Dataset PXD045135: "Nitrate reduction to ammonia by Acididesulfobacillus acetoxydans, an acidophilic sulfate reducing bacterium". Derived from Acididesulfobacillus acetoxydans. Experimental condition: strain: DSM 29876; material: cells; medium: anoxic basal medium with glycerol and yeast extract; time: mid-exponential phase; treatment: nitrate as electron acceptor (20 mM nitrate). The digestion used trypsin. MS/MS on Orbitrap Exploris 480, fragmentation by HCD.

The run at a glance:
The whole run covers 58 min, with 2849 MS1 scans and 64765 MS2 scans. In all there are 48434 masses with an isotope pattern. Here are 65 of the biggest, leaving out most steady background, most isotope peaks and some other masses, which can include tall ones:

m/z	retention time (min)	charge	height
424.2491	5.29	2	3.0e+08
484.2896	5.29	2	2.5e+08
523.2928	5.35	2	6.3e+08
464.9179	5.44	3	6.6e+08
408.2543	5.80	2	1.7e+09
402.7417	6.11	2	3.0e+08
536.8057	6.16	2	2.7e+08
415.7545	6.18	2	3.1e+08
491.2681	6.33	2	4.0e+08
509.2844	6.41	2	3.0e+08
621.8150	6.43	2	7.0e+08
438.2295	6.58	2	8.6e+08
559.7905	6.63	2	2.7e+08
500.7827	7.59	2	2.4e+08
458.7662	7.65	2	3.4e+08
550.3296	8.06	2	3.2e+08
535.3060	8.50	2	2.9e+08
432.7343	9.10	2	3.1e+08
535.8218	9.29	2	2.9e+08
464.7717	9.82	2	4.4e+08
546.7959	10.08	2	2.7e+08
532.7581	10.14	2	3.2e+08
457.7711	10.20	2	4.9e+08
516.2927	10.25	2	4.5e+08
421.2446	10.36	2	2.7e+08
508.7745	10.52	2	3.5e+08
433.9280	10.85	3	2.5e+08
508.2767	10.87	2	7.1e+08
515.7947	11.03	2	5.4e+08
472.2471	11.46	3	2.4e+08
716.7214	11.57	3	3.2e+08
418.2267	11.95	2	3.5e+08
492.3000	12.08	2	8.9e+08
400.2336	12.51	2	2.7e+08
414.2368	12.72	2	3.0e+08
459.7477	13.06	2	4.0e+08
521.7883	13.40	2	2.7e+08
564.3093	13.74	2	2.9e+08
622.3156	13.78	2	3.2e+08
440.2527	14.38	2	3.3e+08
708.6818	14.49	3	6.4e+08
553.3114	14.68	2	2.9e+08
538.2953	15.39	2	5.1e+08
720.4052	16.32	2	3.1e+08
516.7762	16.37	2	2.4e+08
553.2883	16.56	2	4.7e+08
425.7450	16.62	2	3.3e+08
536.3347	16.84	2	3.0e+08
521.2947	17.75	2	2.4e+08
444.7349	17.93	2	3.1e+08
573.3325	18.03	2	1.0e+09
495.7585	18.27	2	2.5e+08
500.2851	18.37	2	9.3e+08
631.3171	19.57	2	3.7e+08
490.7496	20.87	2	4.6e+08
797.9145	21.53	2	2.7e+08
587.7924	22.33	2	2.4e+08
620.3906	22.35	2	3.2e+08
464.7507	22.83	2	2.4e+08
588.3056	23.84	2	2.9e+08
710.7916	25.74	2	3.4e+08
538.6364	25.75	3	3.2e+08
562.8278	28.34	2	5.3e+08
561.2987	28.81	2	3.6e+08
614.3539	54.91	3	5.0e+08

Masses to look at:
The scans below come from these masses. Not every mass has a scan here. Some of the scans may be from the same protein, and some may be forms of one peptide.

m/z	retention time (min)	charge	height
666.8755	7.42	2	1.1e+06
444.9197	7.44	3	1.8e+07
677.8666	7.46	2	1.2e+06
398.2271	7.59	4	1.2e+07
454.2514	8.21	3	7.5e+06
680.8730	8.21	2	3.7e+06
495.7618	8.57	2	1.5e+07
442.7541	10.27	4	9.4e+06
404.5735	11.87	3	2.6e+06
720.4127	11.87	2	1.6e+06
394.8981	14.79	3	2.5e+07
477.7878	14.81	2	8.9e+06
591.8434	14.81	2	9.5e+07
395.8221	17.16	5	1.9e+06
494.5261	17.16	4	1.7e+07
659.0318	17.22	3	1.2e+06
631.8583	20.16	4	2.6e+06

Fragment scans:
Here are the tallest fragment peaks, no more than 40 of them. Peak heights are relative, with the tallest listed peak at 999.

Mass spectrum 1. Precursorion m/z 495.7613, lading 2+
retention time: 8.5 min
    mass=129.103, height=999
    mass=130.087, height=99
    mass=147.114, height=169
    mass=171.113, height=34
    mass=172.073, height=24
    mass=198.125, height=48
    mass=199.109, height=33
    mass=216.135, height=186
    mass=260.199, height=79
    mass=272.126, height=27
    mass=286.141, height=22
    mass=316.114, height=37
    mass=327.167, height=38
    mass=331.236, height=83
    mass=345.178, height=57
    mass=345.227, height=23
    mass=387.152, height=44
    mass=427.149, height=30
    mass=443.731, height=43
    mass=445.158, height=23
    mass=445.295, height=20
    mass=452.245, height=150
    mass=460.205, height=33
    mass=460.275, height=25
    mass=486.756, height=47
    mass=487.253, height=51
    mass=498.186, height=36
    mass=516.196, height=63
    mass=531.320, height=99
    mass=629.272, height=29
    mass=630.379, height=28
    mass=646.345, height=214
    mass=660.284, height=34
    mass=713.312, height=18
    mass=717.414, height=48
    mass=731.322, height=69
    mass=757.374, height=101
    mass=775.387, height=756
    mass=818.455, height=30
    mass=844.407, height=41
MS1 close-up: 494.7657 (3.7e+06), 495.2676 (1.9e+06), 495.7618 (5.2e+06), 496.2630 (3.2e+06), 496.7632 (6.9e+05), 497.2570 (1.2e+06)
First choice: SKEDAEALK
Estimated confidence: 0.99
Alternatives: none
What each peak is: 147.114 [y1]; 260.199 [y2]; 331.236 [y3]; 460.275 [y4]; 531.320 [y5]; 646.345 [y6]; 775.387 [y7]; 452.245 [y8(2+)]; 216.135 [b2]; 345.178 [b3]; 460.205 [b4]; 660.284 [b6]; 731.322 [b7]; 844.407 [b8]; 129.103 [y1-H2O]; 130.087 [y1-NH3]; 757.374 [y7-H2O]; 443.731 [y8-NH3(2+)]; 198.125 [b2-H2O]; 199.109 [b2-NH3]; 327.167 [b3-H2O]; 713.312 [b7-H2O]; 486.756 [prec-H2O(2+)]; 487.253 [prec-NH3(2+)]; 272.126 [internal AEA]; 316.114 [internal EDA]; 387.152 [internal DAEA]; 445.158 [internal EDAE]

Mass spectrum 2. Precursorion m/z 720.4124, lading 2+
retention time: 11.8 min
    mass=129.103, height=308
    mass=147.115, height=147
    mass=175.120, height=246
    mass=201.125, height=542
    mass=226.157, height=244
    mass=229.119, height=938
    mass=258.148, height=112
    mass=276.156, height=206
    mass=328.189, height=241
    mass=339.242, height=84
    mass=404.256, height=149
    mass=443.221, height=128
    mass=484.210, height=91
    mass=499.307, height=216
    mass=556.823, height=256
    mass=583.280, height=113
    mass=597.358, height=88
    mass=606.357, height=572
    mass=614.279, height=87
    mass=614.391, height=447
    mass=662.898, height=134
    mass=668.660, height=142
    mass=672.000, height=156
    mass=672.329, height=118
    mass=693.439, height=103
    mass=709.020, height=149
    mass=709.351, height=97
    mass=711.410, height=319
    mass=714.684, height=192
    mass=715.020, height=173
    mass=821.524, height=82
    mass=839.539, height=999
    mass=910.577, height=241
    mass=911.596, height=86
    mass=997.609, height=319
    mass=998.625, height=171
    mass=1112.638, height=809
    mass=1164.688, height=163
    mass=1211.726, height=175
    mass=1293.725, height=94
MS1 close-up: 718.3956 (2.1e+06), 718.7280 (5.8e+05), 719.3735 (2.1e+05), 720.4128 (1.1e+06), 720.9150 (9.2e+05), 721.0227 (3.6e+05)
First choice: DLVDSAPKPIKEK
Estimated confidence: 0.99
Alternatives: none
What each peak is: 147.115 [y1]; 276.156 [y2]; 404.256 [y3]; 614.391 [y5]; 839.539 [y7]; 910.577 [y8]; 997.609 [y9]; 499.307 [y9(2+)]; 1112.638 [y10]; 556.823 [y10(2+)]; 606.357 [y11(2+)]; 662.898 [y12(2+)]; 229.119 [b2]; 328.189 [b3]; 443.221 [b4]; 129.103 [y1-H2O]; 258.148 [y2-H2O]; 597.358 [y5-NH3]; 821.524 [y7-H2O]; 583.280 [b6-H2O]; 201.125 [a2]; 711.410 [prec-H2O(2+)]; 226.157 [internal PK]; 339.242 [internal KPI]

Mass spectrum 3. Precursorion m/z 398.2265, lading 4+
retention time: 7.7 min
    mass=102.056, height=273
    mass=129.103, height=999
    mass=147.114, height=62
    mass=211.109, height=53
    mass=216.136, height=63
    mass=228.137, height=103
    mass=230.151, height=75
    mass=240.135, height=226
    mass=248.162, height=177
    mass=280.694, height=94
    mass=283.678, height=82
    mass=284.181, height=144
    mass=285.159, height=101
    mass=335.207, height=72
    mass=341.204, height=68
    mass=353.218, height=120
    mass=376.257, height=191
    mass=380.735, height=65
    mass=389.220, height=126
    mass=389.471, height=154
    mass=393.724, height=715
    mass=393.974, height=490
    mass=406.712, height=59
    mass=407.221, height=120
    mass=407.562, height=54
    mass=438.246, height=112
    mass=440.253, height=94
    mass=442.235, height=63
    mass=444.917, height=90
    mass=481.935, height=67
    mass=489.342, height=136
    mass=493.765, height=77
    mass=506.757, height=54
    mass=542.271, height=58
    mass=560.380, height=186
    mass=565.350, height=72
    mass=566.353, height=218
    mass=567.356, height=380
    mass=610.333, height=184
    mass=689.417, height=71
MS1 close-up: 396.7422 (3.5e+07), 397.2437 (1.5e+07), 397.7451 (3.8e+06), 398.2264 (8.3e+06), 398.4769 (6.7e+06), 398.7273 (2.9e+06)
First choice: EKISKEDAEALKTK
Estimated confidence: 0.99
Alternatives: none
What each peak is: 147.114 [y1]; 248.162 [y2]; 376.257 [y3]; 489.342 [y4]; 560.380 [y5]; 280.694 [y5(2+)]; 689.417 [y6]; 380.735 [y7(2+)]; 438.246 [y8(2+)]; 610.333 [y11(2+)]; 407.221 [y11(3+)]; 444.917 [y12(3+)]; 481.935 [b13(3+)]; 129.103 [y1-H2O]; 493.765 [y9-H2O(2+)]; 240.135 [b2-H2O]; 353.218 [b3-H2O]; 440.253 [b4-H2O]; 406.712 [b7-H2O(2+)]; 442.235 [b8-H2O(2+)]; 506.757 [b9-H2O(2+)]; 542.271 [b10-H2O(2+)]; 102.056 [a1]; 230.151 [a2]; 393.724 [prec-H2O(4+)]; 393.974 [prec-NH3(4+)]; 216.136 [internal SK]

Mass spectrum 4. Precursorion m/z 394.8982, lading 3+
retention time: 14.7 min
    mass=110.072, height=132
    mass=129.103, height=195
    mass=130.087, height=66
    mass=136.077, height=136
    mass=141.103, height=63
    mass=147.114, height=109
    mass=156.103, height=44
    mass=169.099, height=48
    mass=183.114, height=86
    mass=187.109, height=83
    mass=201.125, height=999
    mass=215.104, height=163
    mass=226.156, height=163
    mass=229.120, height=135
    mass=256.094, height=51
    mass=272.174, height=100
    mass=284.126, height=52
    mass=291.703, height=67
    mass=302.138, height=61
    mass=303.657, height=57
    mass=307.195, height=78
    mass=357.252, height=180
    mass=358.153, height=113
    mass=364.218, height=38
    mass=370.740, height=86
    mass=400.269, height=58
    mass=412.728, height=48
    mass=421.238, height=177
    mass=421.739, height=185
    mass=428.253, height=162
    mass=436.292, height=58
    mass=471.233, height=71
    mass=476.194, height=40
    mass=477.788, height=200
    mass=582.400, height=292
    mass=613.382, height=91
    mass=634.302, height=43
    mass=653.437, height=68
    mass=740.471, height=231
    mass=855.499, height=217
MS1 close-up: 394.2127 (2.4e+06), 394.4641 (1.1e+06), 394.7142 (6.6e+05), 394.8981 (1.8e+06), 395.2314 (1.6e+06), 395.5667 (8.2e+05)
Relative to scan 2, this peptide measures about 257.14 Da lighter. Shared peaks include that scan's b2 and y1. Moved by the same mass, divided by the ion's charge: that scan's y5 to 357.252 (y3 here), y7 to 582.400 (y5 here), y8 to 653.437 (y6 here), y9 to 740.471 (y7 here), y9(2+) to 370.740 (y7(2+) here).
First choice: DLVDSAPKPIK
Estimated confidence: 0.99
Alternatives: none
What each peak is: 147.114 [y1]; 357.252 [y3]; 582.400 [y5]; 291.703 [y5(2+)]; 653.437 [y6]; 740.471 [y7]; 370.740 [y7(2+)]; 855.499 [y8]; 428.253 [y8(2+)]; 477.788 [y9(2+)]; 229.120 [b2]; 129.103 [y1-H2O]; 130.087 [y1-NH3]; 201.125 [a2]; 141.103 [internal AP-CO]; 169.099 [internal AP]; 187.109 [internal VD-CO]; 215.104 [internal VD]; 226.156 [internal PK]; 284.126 [internal VDS-H2O]; 302.138 [internal VDS]; 436.292 [internal PKPI]
Likely co-fragmented peptide: GYHLYVGGNGGVKPR, charge 4, m/z 394.21; its peaks: 272.174 [y2]; 358.153 [b3]; 400.269 [y3]; 613.382 [y6]; 634.302 [b5]

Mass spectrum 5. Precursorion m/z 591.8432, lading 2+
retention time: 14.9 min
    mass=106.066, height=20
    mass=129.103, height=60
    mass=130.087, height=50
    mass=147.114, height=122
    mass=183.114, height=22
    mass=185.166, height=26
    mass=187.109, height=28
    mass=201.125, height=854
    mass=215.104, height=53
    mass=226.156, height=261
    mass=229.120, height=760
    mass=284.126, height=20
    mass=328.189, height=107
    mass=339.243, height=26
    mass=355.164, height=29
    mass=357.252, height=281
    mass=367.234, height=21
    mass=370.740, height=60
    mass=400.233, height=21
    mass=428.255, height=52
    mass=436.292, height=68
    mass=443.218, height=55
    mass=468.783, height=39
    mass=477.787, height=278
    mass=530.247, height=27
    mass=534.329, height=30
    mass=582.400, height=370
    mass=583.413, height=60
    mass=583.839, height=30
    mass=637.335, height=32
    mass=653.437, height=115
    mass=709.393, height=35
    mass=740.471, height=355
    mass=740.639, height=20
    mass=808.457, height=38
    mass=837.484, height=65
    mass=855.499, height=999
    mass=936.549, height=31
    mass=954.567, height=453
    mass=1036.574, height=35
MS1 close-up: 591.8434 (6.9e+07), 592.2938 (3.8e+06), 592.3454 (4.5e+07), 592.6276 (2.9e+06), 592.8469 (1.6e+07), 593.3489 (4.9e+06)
Same neutral mass as scan 4, at another charge and at about the same time. The peaks in common include that scan's y3, y5, y6, y7, y7(2+), y8, y8(2+) and y9(2+).
First choice: DLVDSAPKPIK
Estimated confidence: 0.99
Alternatives: none
What each peak is: 147.114 [y1]; 357.252 [y3]; 582.400 [y5]; 653.437 [y6]; 740.471 [y7]; 370.740 [y7(2+)]; 855.499 [y8]; 428.255 [y8(2+)]; 954.567 [y9]; 477.787 [y9(2+)]; 534.329 [y10(2+)]; 229.120 [b2]; 328.189 [b3]; 443.218 [b4]; 530.247 [b5]; 1036.574 [b10]; 129.103 [y1-H2O]; 130.087 [y1-NH3]; 339.243 [y3-H2O]; 837.484 [y8-H2O]; 936.549 [y9-H2O]; 468.783 [y9-H2O(2+)]; 201.125 [a2]; 187.109 [internal VD-CO]; 215.104 [internal VD]; 226.156 [internal PK]; 436.292 [internal PKPI]

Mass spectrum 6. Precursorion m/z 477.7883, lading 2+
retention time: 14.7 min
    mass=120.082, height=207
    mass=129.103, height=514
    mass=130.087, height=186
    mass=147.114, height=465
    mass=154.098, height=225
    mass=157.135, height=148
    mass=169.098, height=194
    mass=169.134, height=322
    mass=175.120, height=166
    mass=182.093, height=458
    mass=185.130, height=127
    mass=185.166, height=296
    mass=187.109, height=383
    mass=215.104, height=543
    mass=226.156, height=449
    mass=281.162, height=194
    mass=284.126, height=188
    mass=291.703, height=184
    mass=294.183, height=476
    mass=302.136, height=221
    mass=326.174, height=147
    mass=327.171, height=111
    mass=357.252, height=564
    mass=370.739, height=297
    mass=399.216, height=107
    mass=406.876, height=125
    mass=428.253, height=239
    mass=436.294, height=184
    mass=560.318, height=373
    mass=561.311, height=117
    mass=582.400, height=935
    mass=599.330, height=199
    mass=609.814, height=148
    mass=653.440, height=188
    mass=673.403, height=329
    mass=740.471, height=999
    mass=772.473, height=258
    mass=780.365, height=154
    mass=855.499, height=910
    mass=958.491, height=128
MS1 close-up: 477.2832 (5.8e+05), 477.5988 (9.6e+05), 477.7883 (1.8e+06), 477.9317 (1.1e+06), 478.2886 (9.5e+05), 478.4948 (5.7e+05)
Relative to scan 5, the neutral mass is about 228.11 Da lighter. The two peak together, so the shorter may have broken off the longer in the ion source. Recurring here: that scan's y1, y3, y5, y6, y7, y7(2+), y8 and y8(2+). Moved by the same mass: scan 5's b4 to 215.104 (b2 here), b5 to 302.136 (b3 here).
First choice: VDSAPKPIK
Estimated confidence: 0.99
Alternatives: none
What each peak is: 147.114 [y1]; 357.252 [y3]; 582.400 [y5]; 291.703 [y5(2+)]; 653.440 [y6]; 740.471 [y7]; 370.739 [y7(2+)]; 855.499 [y8]; 428.253 [y8(2+)]; 215.104 [b2]; 302.136 [b3]; 129.103 [y1-H2O]; 130.087 [y1-NH3]; 284.126 [b3-H2O]; 187.109 [a2]; 169.098 [internal AP]; 226.156 [internal PK]; 436.294 [internal PKPI]

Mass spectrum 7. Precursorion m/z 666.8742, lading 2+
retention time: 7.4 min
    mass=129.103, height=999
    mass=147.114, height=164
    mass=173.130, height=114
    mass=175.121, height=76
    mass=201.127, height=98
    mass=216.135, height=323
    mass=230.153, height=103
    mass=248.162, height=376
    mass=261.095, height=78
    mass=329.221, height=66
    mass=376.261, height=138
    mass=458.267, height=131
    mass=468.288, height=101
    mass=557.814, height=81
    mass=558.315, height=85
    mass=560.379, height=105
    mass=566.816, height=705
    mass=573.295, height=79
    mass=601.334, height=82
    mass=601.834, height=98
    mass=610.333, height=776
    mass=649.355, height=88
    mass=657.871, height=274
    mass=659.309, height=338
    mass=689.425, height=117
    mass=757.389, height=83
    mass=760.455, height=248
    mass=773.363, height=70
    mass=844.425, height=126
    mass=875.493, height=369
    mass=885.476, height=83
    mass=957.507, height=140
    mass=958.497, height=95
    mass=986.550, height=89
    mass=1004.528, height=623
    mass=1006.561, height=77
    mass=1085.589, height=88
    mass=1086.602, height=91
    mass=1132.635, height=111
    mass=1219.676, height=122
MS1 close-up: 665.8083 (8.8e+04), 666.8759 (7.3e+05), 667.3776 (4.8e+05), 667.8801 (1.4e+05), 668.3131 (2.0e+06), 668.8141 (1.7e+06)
Compared with scan 3, the neutral mass is about 257.14 Da lighter. Recurring here: scan 3's y1, y2, y3, y5, y6 and y11(2+).
First choice: ISKEDAEALKTK
Estimated confidence: 0.99
Alternatives: none
What each peak is: 147.114 [y1]; 248.162 [y2]; 376.261 [y3]; 560.379 [y5]; 689.425 [y6]; 760.455 [y7]; 875.493 [y8]; 1004.528 [y9]; 1132.635 [y10]; 566.816 [y10(2+)]; 1219.676 [y11]; 610.333 [y11(2+)]; 201.127 [b2]; 329.221 [b3]; 458.267 [b4]; 573.295 [b5]; 773.363 [b7]; 844.425 [b8]; 957.507 [b9]; 1085.589 [b10]; 129.103 [y1-H2O]; 230.153 [y2-H2O]; 557.814 [y10-H2O(2+)]; 558.315 [y10-NH3(2+)]; 601.334 [y11-H2O(2+)]; 173.130 [a2]; 657.871 [prec-H2O(2+)]; 216.135 [internal SK]; 601.834 [y11-H2O(2+) 13C]

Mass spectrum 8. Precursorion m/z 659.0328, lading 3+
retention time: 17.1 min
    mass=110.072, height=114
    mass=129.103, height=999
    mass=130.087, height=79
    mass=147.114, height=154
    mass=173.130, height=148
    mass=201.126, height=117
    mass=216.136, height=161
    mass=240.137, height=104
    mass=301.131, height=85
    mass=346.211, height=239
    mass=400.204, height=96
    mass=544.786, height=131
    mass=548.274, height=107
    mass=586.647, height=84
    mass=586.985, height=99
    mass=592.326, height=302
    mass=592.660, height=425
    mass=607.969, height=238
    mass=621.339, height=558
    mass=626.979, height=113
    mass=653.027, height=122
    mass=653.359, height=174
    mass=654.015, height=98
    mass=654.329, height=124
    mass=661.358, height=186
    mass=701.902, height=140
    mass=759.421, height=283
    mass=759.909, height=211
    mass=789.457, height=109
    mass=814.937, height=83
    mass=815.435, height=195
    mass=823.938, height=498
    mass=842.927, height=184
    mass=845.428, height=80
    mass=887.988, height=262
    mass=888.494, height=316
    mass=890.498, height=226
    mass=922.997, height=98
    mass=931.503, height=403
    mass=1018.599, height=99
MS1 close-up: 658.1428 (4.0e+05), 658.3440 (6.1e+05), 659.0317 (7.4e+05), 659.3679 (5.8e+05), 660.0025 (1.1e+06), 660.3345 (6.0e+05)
Compared with scan 7, the neutral mass is about 642.34 Da heavier. Shared peaks include that scan's b2 and y1. Moved by the same mass, divided by the ion's charge: scan 7's y2 to 890.498 (y9 here), y3 to 1018.599 (y10 here), y10(2+) to 887.988 (y17(2+) here), y11(2+) to 931.503 (y18(2+) here).
First choice: ISKEDAEALKTKLSDAGAK
Estimated confidence: 0.99
Alternatives: none
What each peak is: 147.114 [y1]; 346.211 [y4]; 548.274 [y6]; 661.358 [y7]; 789.457 [y8]; 890.498 [y9]; 1018.599 [y10]; 701.902 [y14(2+)]; 759.421 [y15(2+)]; 823.938 [y16(2+)]; 887.988 [y17(2+)]; 592.326 [y17(3+)]; 931.503 [y18(2+)]; 621.339 [y18(3+)]; 201.126 [b2]; 815.435 [b15(2+)]; 129.103 [y1-H2O]; 130.087 [y1-NH3]; 814.937 [y16-H2O(2+)]; 922.997 [y18-NH3(2+)]; 173.130 [a2]; 653.027 [prec-H2O(3+)]; 653.359 [prec-NH3(3+)]; 216.136 [internal SK]; 592.660 [y17(3+) 13C]; 888.494 [y17(2+) 13C]

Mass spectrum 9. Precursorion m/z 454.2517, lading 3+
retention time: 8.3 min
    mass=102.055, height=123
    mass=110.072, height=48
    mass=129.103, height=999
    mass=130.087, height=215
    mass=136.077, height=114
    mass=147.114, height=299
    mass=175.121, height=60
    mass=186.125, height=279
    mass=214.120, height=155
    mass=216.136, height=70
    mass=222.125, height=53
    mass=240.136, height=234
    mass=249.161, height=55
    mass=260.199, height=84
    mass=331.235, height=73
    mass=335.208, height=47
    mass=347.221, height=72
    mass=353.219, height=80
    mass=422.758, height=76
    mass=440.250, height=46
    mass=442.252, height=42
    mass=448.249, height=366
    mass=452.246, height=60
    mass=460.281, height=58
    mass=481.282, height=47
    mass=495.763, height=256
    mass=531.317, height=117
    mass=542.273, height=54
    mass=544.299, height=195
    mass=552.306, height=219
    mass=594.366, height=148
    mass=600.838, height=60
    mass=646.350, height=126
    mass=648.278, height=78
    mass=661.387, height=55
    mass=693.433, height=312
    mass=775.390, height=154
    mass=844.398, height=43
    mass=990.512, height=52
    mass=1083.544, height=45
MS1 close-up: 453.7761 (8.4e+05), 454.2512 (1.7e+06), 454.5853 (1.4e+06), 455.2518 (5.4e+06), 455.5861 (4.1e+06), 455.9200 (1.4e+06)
Compared with scan 3, the neutral mass is about 229.14 Da lighter. The peaks in common include that scan's y1. Moved by the same mass, divided by the ion's charge: scan 3's y4 to 260.199 (y2 here), y5 to 331.235 (y3 here), y6 to 460.281 (y4 here), y11(2+) to 495.763 (y9(2+) here).
First choice: EKISKEDAEALK
Estimated confidence: 0.99
Alternatives: none
What each peak is: 147.114 [y1]; 260.199 [y2]; 331.235 [y3]; 460.281 [y4]; 531.317 [y5]; 646.350 [y6]; 775.390 [y7]; 452.246 [y8(2+)]; 990.512 [y9]; 495.763 [y9(2+)]; 552.306 [y10(2+)]; 129.103 [y1-H2O]; 130.087 [y1-NH3]; 240.136 [b2-H2O]; 353.219 [b3-H2O]; 440.250 [b4-H2O]; 1083.544 [b10-H2O]; 542.273 [b10-H2O(2+)]; 102.055 [a1]; 448.249 [prec-H2O(3+)]; 216.136 [internal SK]

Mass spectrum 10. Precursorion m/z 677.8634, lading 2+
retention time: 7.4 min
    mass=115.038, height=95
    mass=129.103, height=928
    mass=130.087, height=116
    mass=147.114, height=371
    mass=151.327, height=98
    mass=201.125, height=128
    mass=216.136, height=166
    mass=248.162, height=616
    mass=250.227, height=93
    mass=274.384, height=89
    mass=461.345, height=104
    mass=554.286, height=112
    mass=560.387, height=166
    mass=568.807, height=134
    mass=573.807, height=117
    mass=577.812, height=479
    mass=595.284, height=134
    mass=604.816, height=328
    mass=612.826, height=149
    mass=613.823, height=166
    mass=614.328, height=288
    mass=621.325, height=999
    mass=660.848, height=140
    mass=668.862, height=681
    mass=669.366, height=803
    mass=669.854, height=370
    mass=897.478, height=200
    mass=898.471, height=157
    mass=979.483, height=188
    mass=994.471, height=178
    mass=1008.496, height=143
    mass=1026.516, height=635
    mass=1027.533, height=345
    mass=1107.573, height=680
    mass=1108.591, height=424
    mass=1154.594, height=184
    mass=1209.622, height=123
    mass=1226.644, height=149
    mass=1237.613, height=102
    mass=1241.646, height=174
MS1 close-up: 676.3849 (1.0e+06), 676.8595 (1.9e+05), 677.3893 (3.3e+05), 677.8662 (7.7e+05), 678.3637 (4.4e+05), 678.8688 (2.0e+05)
Relative to scan 7, this peptide measures about 21.98 Da heavier. The peaks in common include that scan's b2, y1, y2 and y5. Shifted by that mass: scan 7's b5 to 595.284, b9 to 979.483, b10 to 1107.573, y8 to 897.478, y9 to 1026.516.
First choice: ISKEDAEALKTK, carrying a sodium ion in place of a proton (+21.982 Da) at an undetermined site
Estimated confidence: 0.90
Alternatives: none
What each peak is: 147.114 [y1]; 248.162 [y2]; 560.387 [y5]; 897.478 [y8]; 1026.516 [y9]; 1154.594 [y10]; 577.812 [y10(2+)]; 1241.646 [y11]; 621.325 [y11(2+)]; 201.125 [b2]; 595.284 [b5]; 979.483 [b9]; 1107.573 [b10]; 554.286 [b10(2+)]; 604.816 [b11(2+)]; 129.103 [y1-H2O]; 130.087 [y1-NH3]; 1008.496 [y9-H2O]; 568.807 [y10-H2O(2+)]; 668.862 [prec-H2O(2+)]; 669.366 [prec-NH3(2+)]; 216.136 [internal SK]

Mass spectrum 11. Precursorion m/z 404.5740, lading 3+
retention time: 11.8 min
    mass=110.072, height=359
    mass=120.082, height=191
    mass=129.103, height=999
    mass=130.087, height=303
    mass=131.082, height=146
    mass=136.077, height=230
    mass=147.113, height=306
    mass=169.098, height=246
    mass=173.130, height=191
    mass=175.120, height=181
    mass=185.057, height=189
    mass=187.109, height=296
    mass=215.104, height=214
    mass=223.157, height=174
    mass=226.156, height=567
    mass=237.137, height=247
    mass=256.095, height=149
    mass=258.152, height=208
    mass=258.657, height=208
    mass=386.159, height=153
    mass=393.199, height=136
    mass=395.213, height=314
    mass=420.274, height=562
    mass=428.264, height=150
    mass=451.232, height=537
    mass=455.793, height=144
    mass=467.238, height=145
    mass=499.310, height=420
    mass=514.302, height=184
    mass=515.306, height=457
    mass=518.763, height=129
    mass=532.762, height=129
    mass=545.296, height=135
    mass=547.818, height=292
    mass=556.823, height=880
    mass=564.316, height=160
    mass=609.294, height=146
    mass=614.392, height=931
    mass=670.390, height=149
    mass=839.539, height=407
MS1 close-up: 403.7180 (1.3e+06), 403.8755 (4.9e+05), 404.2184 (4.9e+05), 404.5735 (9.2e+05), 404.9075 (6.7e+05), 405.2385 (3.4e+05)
Relative to scan 2, this peptide measures about 228.11 Da lighter. The two peak together, so the shorter may have broken off the longer in the ion source. Shared peaks include that scan's y1, y5, y7, y9(2+) and y10(2+). Shifted by that mass: scan 2's b4 to 215.104 (b2 here).
First choice: VDSAPKPIKEK
Estimated confidence: 0.99
Alternatives: none
What each peak is: 147.113 [y1]; 614.392 [y5]; 839.539 [y7]; 420.274 [y7(2+)]; 455.793 [y8(2+)]; 499.310 [y9(2+)]; 556.823 [y10(2+)]; 215.104 [b2]; 129.103 [y1-H2O]; 130.087 [y1-NH3]; 547.818 [y10-H2O(2+)]; 187.109 [a2]

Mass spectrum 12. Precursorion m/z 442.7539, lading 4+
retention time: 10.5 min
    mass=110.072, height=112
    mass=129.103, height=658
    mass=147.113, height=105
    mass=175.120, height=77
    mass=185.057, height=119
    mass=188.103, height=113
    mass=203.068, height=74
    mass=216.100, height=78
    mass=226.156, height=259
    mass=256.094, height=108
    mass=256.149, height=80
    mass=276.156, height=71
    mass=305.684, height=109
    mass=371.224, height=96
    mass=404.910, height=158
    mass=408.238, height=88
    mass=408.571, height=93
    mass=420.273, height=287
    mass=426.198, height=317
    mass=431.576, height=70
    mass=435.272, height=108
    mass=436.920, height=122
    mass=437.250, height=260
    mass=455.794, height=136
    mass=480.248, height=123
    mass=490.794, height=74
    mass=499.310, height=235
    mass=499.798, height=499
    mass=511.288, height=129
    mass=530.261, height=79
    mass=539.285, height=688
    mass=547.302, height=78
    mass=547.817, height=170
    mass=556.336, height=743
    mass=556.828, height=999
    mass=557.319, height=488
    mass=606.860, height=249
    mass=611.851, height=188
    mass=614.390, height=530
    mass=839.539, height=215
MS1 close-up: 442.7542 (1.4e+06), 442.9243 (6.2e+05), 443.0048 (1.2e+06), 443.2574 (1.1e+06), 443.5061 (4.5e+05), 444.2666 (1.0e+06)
Compared with scan 2, the neutral mass is about 328.18 Da heavier. Recurring here: scan 2's y1, y2, y5, y7 and y9(2+).
First choice: EAKDLVDSAPKPIKEK
Estimated confidence: 0.90
Alternatives: none
What each peak is: 147.113 [y1]; 276.156 [y2]; 614.390 [y5]; 839.539 [y7]; 420.273 [y7(2+)]; 455.794 [y8(2+)]; 499.310 [y9(2+)]; 129.103 [y1-H2O]; 490.794 [y9-NH3(2+)]; 547.817 [y10-H2O(2+)]; 426.198 [b4-H2O]; 539.285 [b5-H2O]; 185.057 [internal DS-H2O]; 203.068 [internal DS]; 226.156 [internal PK]

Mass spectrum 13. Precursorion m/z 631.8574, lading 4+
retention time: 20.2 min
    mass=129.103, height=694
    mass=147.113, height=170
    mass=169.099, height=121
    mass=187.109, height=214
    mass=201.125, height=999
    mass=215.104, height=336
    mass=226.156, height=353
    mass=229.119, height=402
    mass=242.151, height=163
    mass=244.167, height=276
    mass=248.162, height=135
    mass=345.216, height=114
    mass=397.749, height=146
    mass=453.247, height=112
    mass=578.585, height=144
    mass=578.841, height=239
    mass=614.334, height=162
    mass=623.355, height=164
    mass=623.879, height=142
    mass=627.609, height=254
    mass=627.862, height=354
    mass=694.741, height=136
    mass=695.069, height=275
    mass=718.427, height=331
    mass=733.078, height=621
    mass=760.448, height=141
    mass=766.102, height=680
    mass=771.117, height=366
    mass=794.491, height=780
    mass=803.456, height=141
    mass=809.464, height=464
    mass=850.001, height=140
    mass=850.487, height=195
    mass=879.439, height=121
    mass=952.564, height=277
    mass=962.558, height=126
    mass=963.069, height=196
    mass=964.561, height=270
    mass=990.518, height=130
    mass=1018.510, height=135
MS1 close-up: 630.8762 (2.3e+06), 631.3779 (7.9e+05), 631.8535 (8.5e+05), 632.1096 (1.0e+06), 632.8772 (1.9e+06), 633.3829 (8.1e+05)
Compared with scan 4, the neutral mass is about 1341.73 Da heavier. The peaks in common include that scan's b2 and y1. Moved by the same mass, divided by the ion's charge: scan 4's y5(2+) to 962.558 (y17(2+) here).
First choice: DLVDSAPKPIKEKISKEDAEALK
Estimated confidence: 0.90
Alternatives: none
What each peak is: 147.113 [y1]; 990.518 [y9]; 850.001 [y15(2+)]; 962.558 [y17(2+)]; 694.741 [y19(3+)]; 733.078 [y20(3+)]; 766.102 [y21(3+)]; 229.119 [b2]; 129.103 [y1-H2O]; 453.247 [b9-H2O(2+)]; 201.125 [a2]; 695.069 [y19(3+) 13C]

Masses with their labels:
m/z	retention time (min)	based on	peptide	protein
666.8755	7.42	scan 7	ISKEDAEALKTK	rplL
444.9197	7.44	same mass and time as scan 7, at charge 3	ISKEDAEALKTK	rplL
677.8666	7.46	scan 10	ISKEDAEALKTK plus a sodium ion in place of a proton (+21.982 Da), site not determined	rplL
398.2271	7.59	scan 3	EKISKEDAEALKTK	rplL
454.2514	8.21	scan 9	EKISKEDAEALK	rplL
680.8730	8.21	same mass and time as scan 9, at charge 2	EKISKEDAEALK	rplL
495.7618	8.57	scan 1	SKEDAEALK	rplL
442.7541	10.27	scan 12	EAKDLVDSAPKPIKEK	rplL
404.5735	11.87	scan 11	VDSAPKPIKEK	rplL
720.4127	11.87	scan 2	DLVDSAPKPIKEK	rplL
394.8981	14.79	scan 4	DLVDSAPKPIK	rplL
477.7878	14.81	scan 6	VDSAPKPIK	rplL
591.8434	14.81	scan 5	DLVDSAPKPIK	rplL
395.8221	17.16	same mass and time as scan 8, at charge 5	ISKEDAEALKTKLSDAGAK	rplL
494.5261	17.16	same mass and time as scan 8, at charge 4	ISKEDAEALKTKLSDAGAK	rplL
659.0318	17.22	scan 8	ISKEDAEALKTKLSDAGAK	rplL
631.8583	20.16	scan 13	DLVDSAPKPIKEKISKEDAEALK	rplL

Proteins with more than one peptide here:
- Scans 1, 2, 3, 4, 5, 6, 7, 8, 9, 10, 11, 12 and 13: 11 peptides of Large ribosomal subunit protein bL12 (rplL, A0A8S0WEH6). These scans cover residues 88-122 of its 126 residues.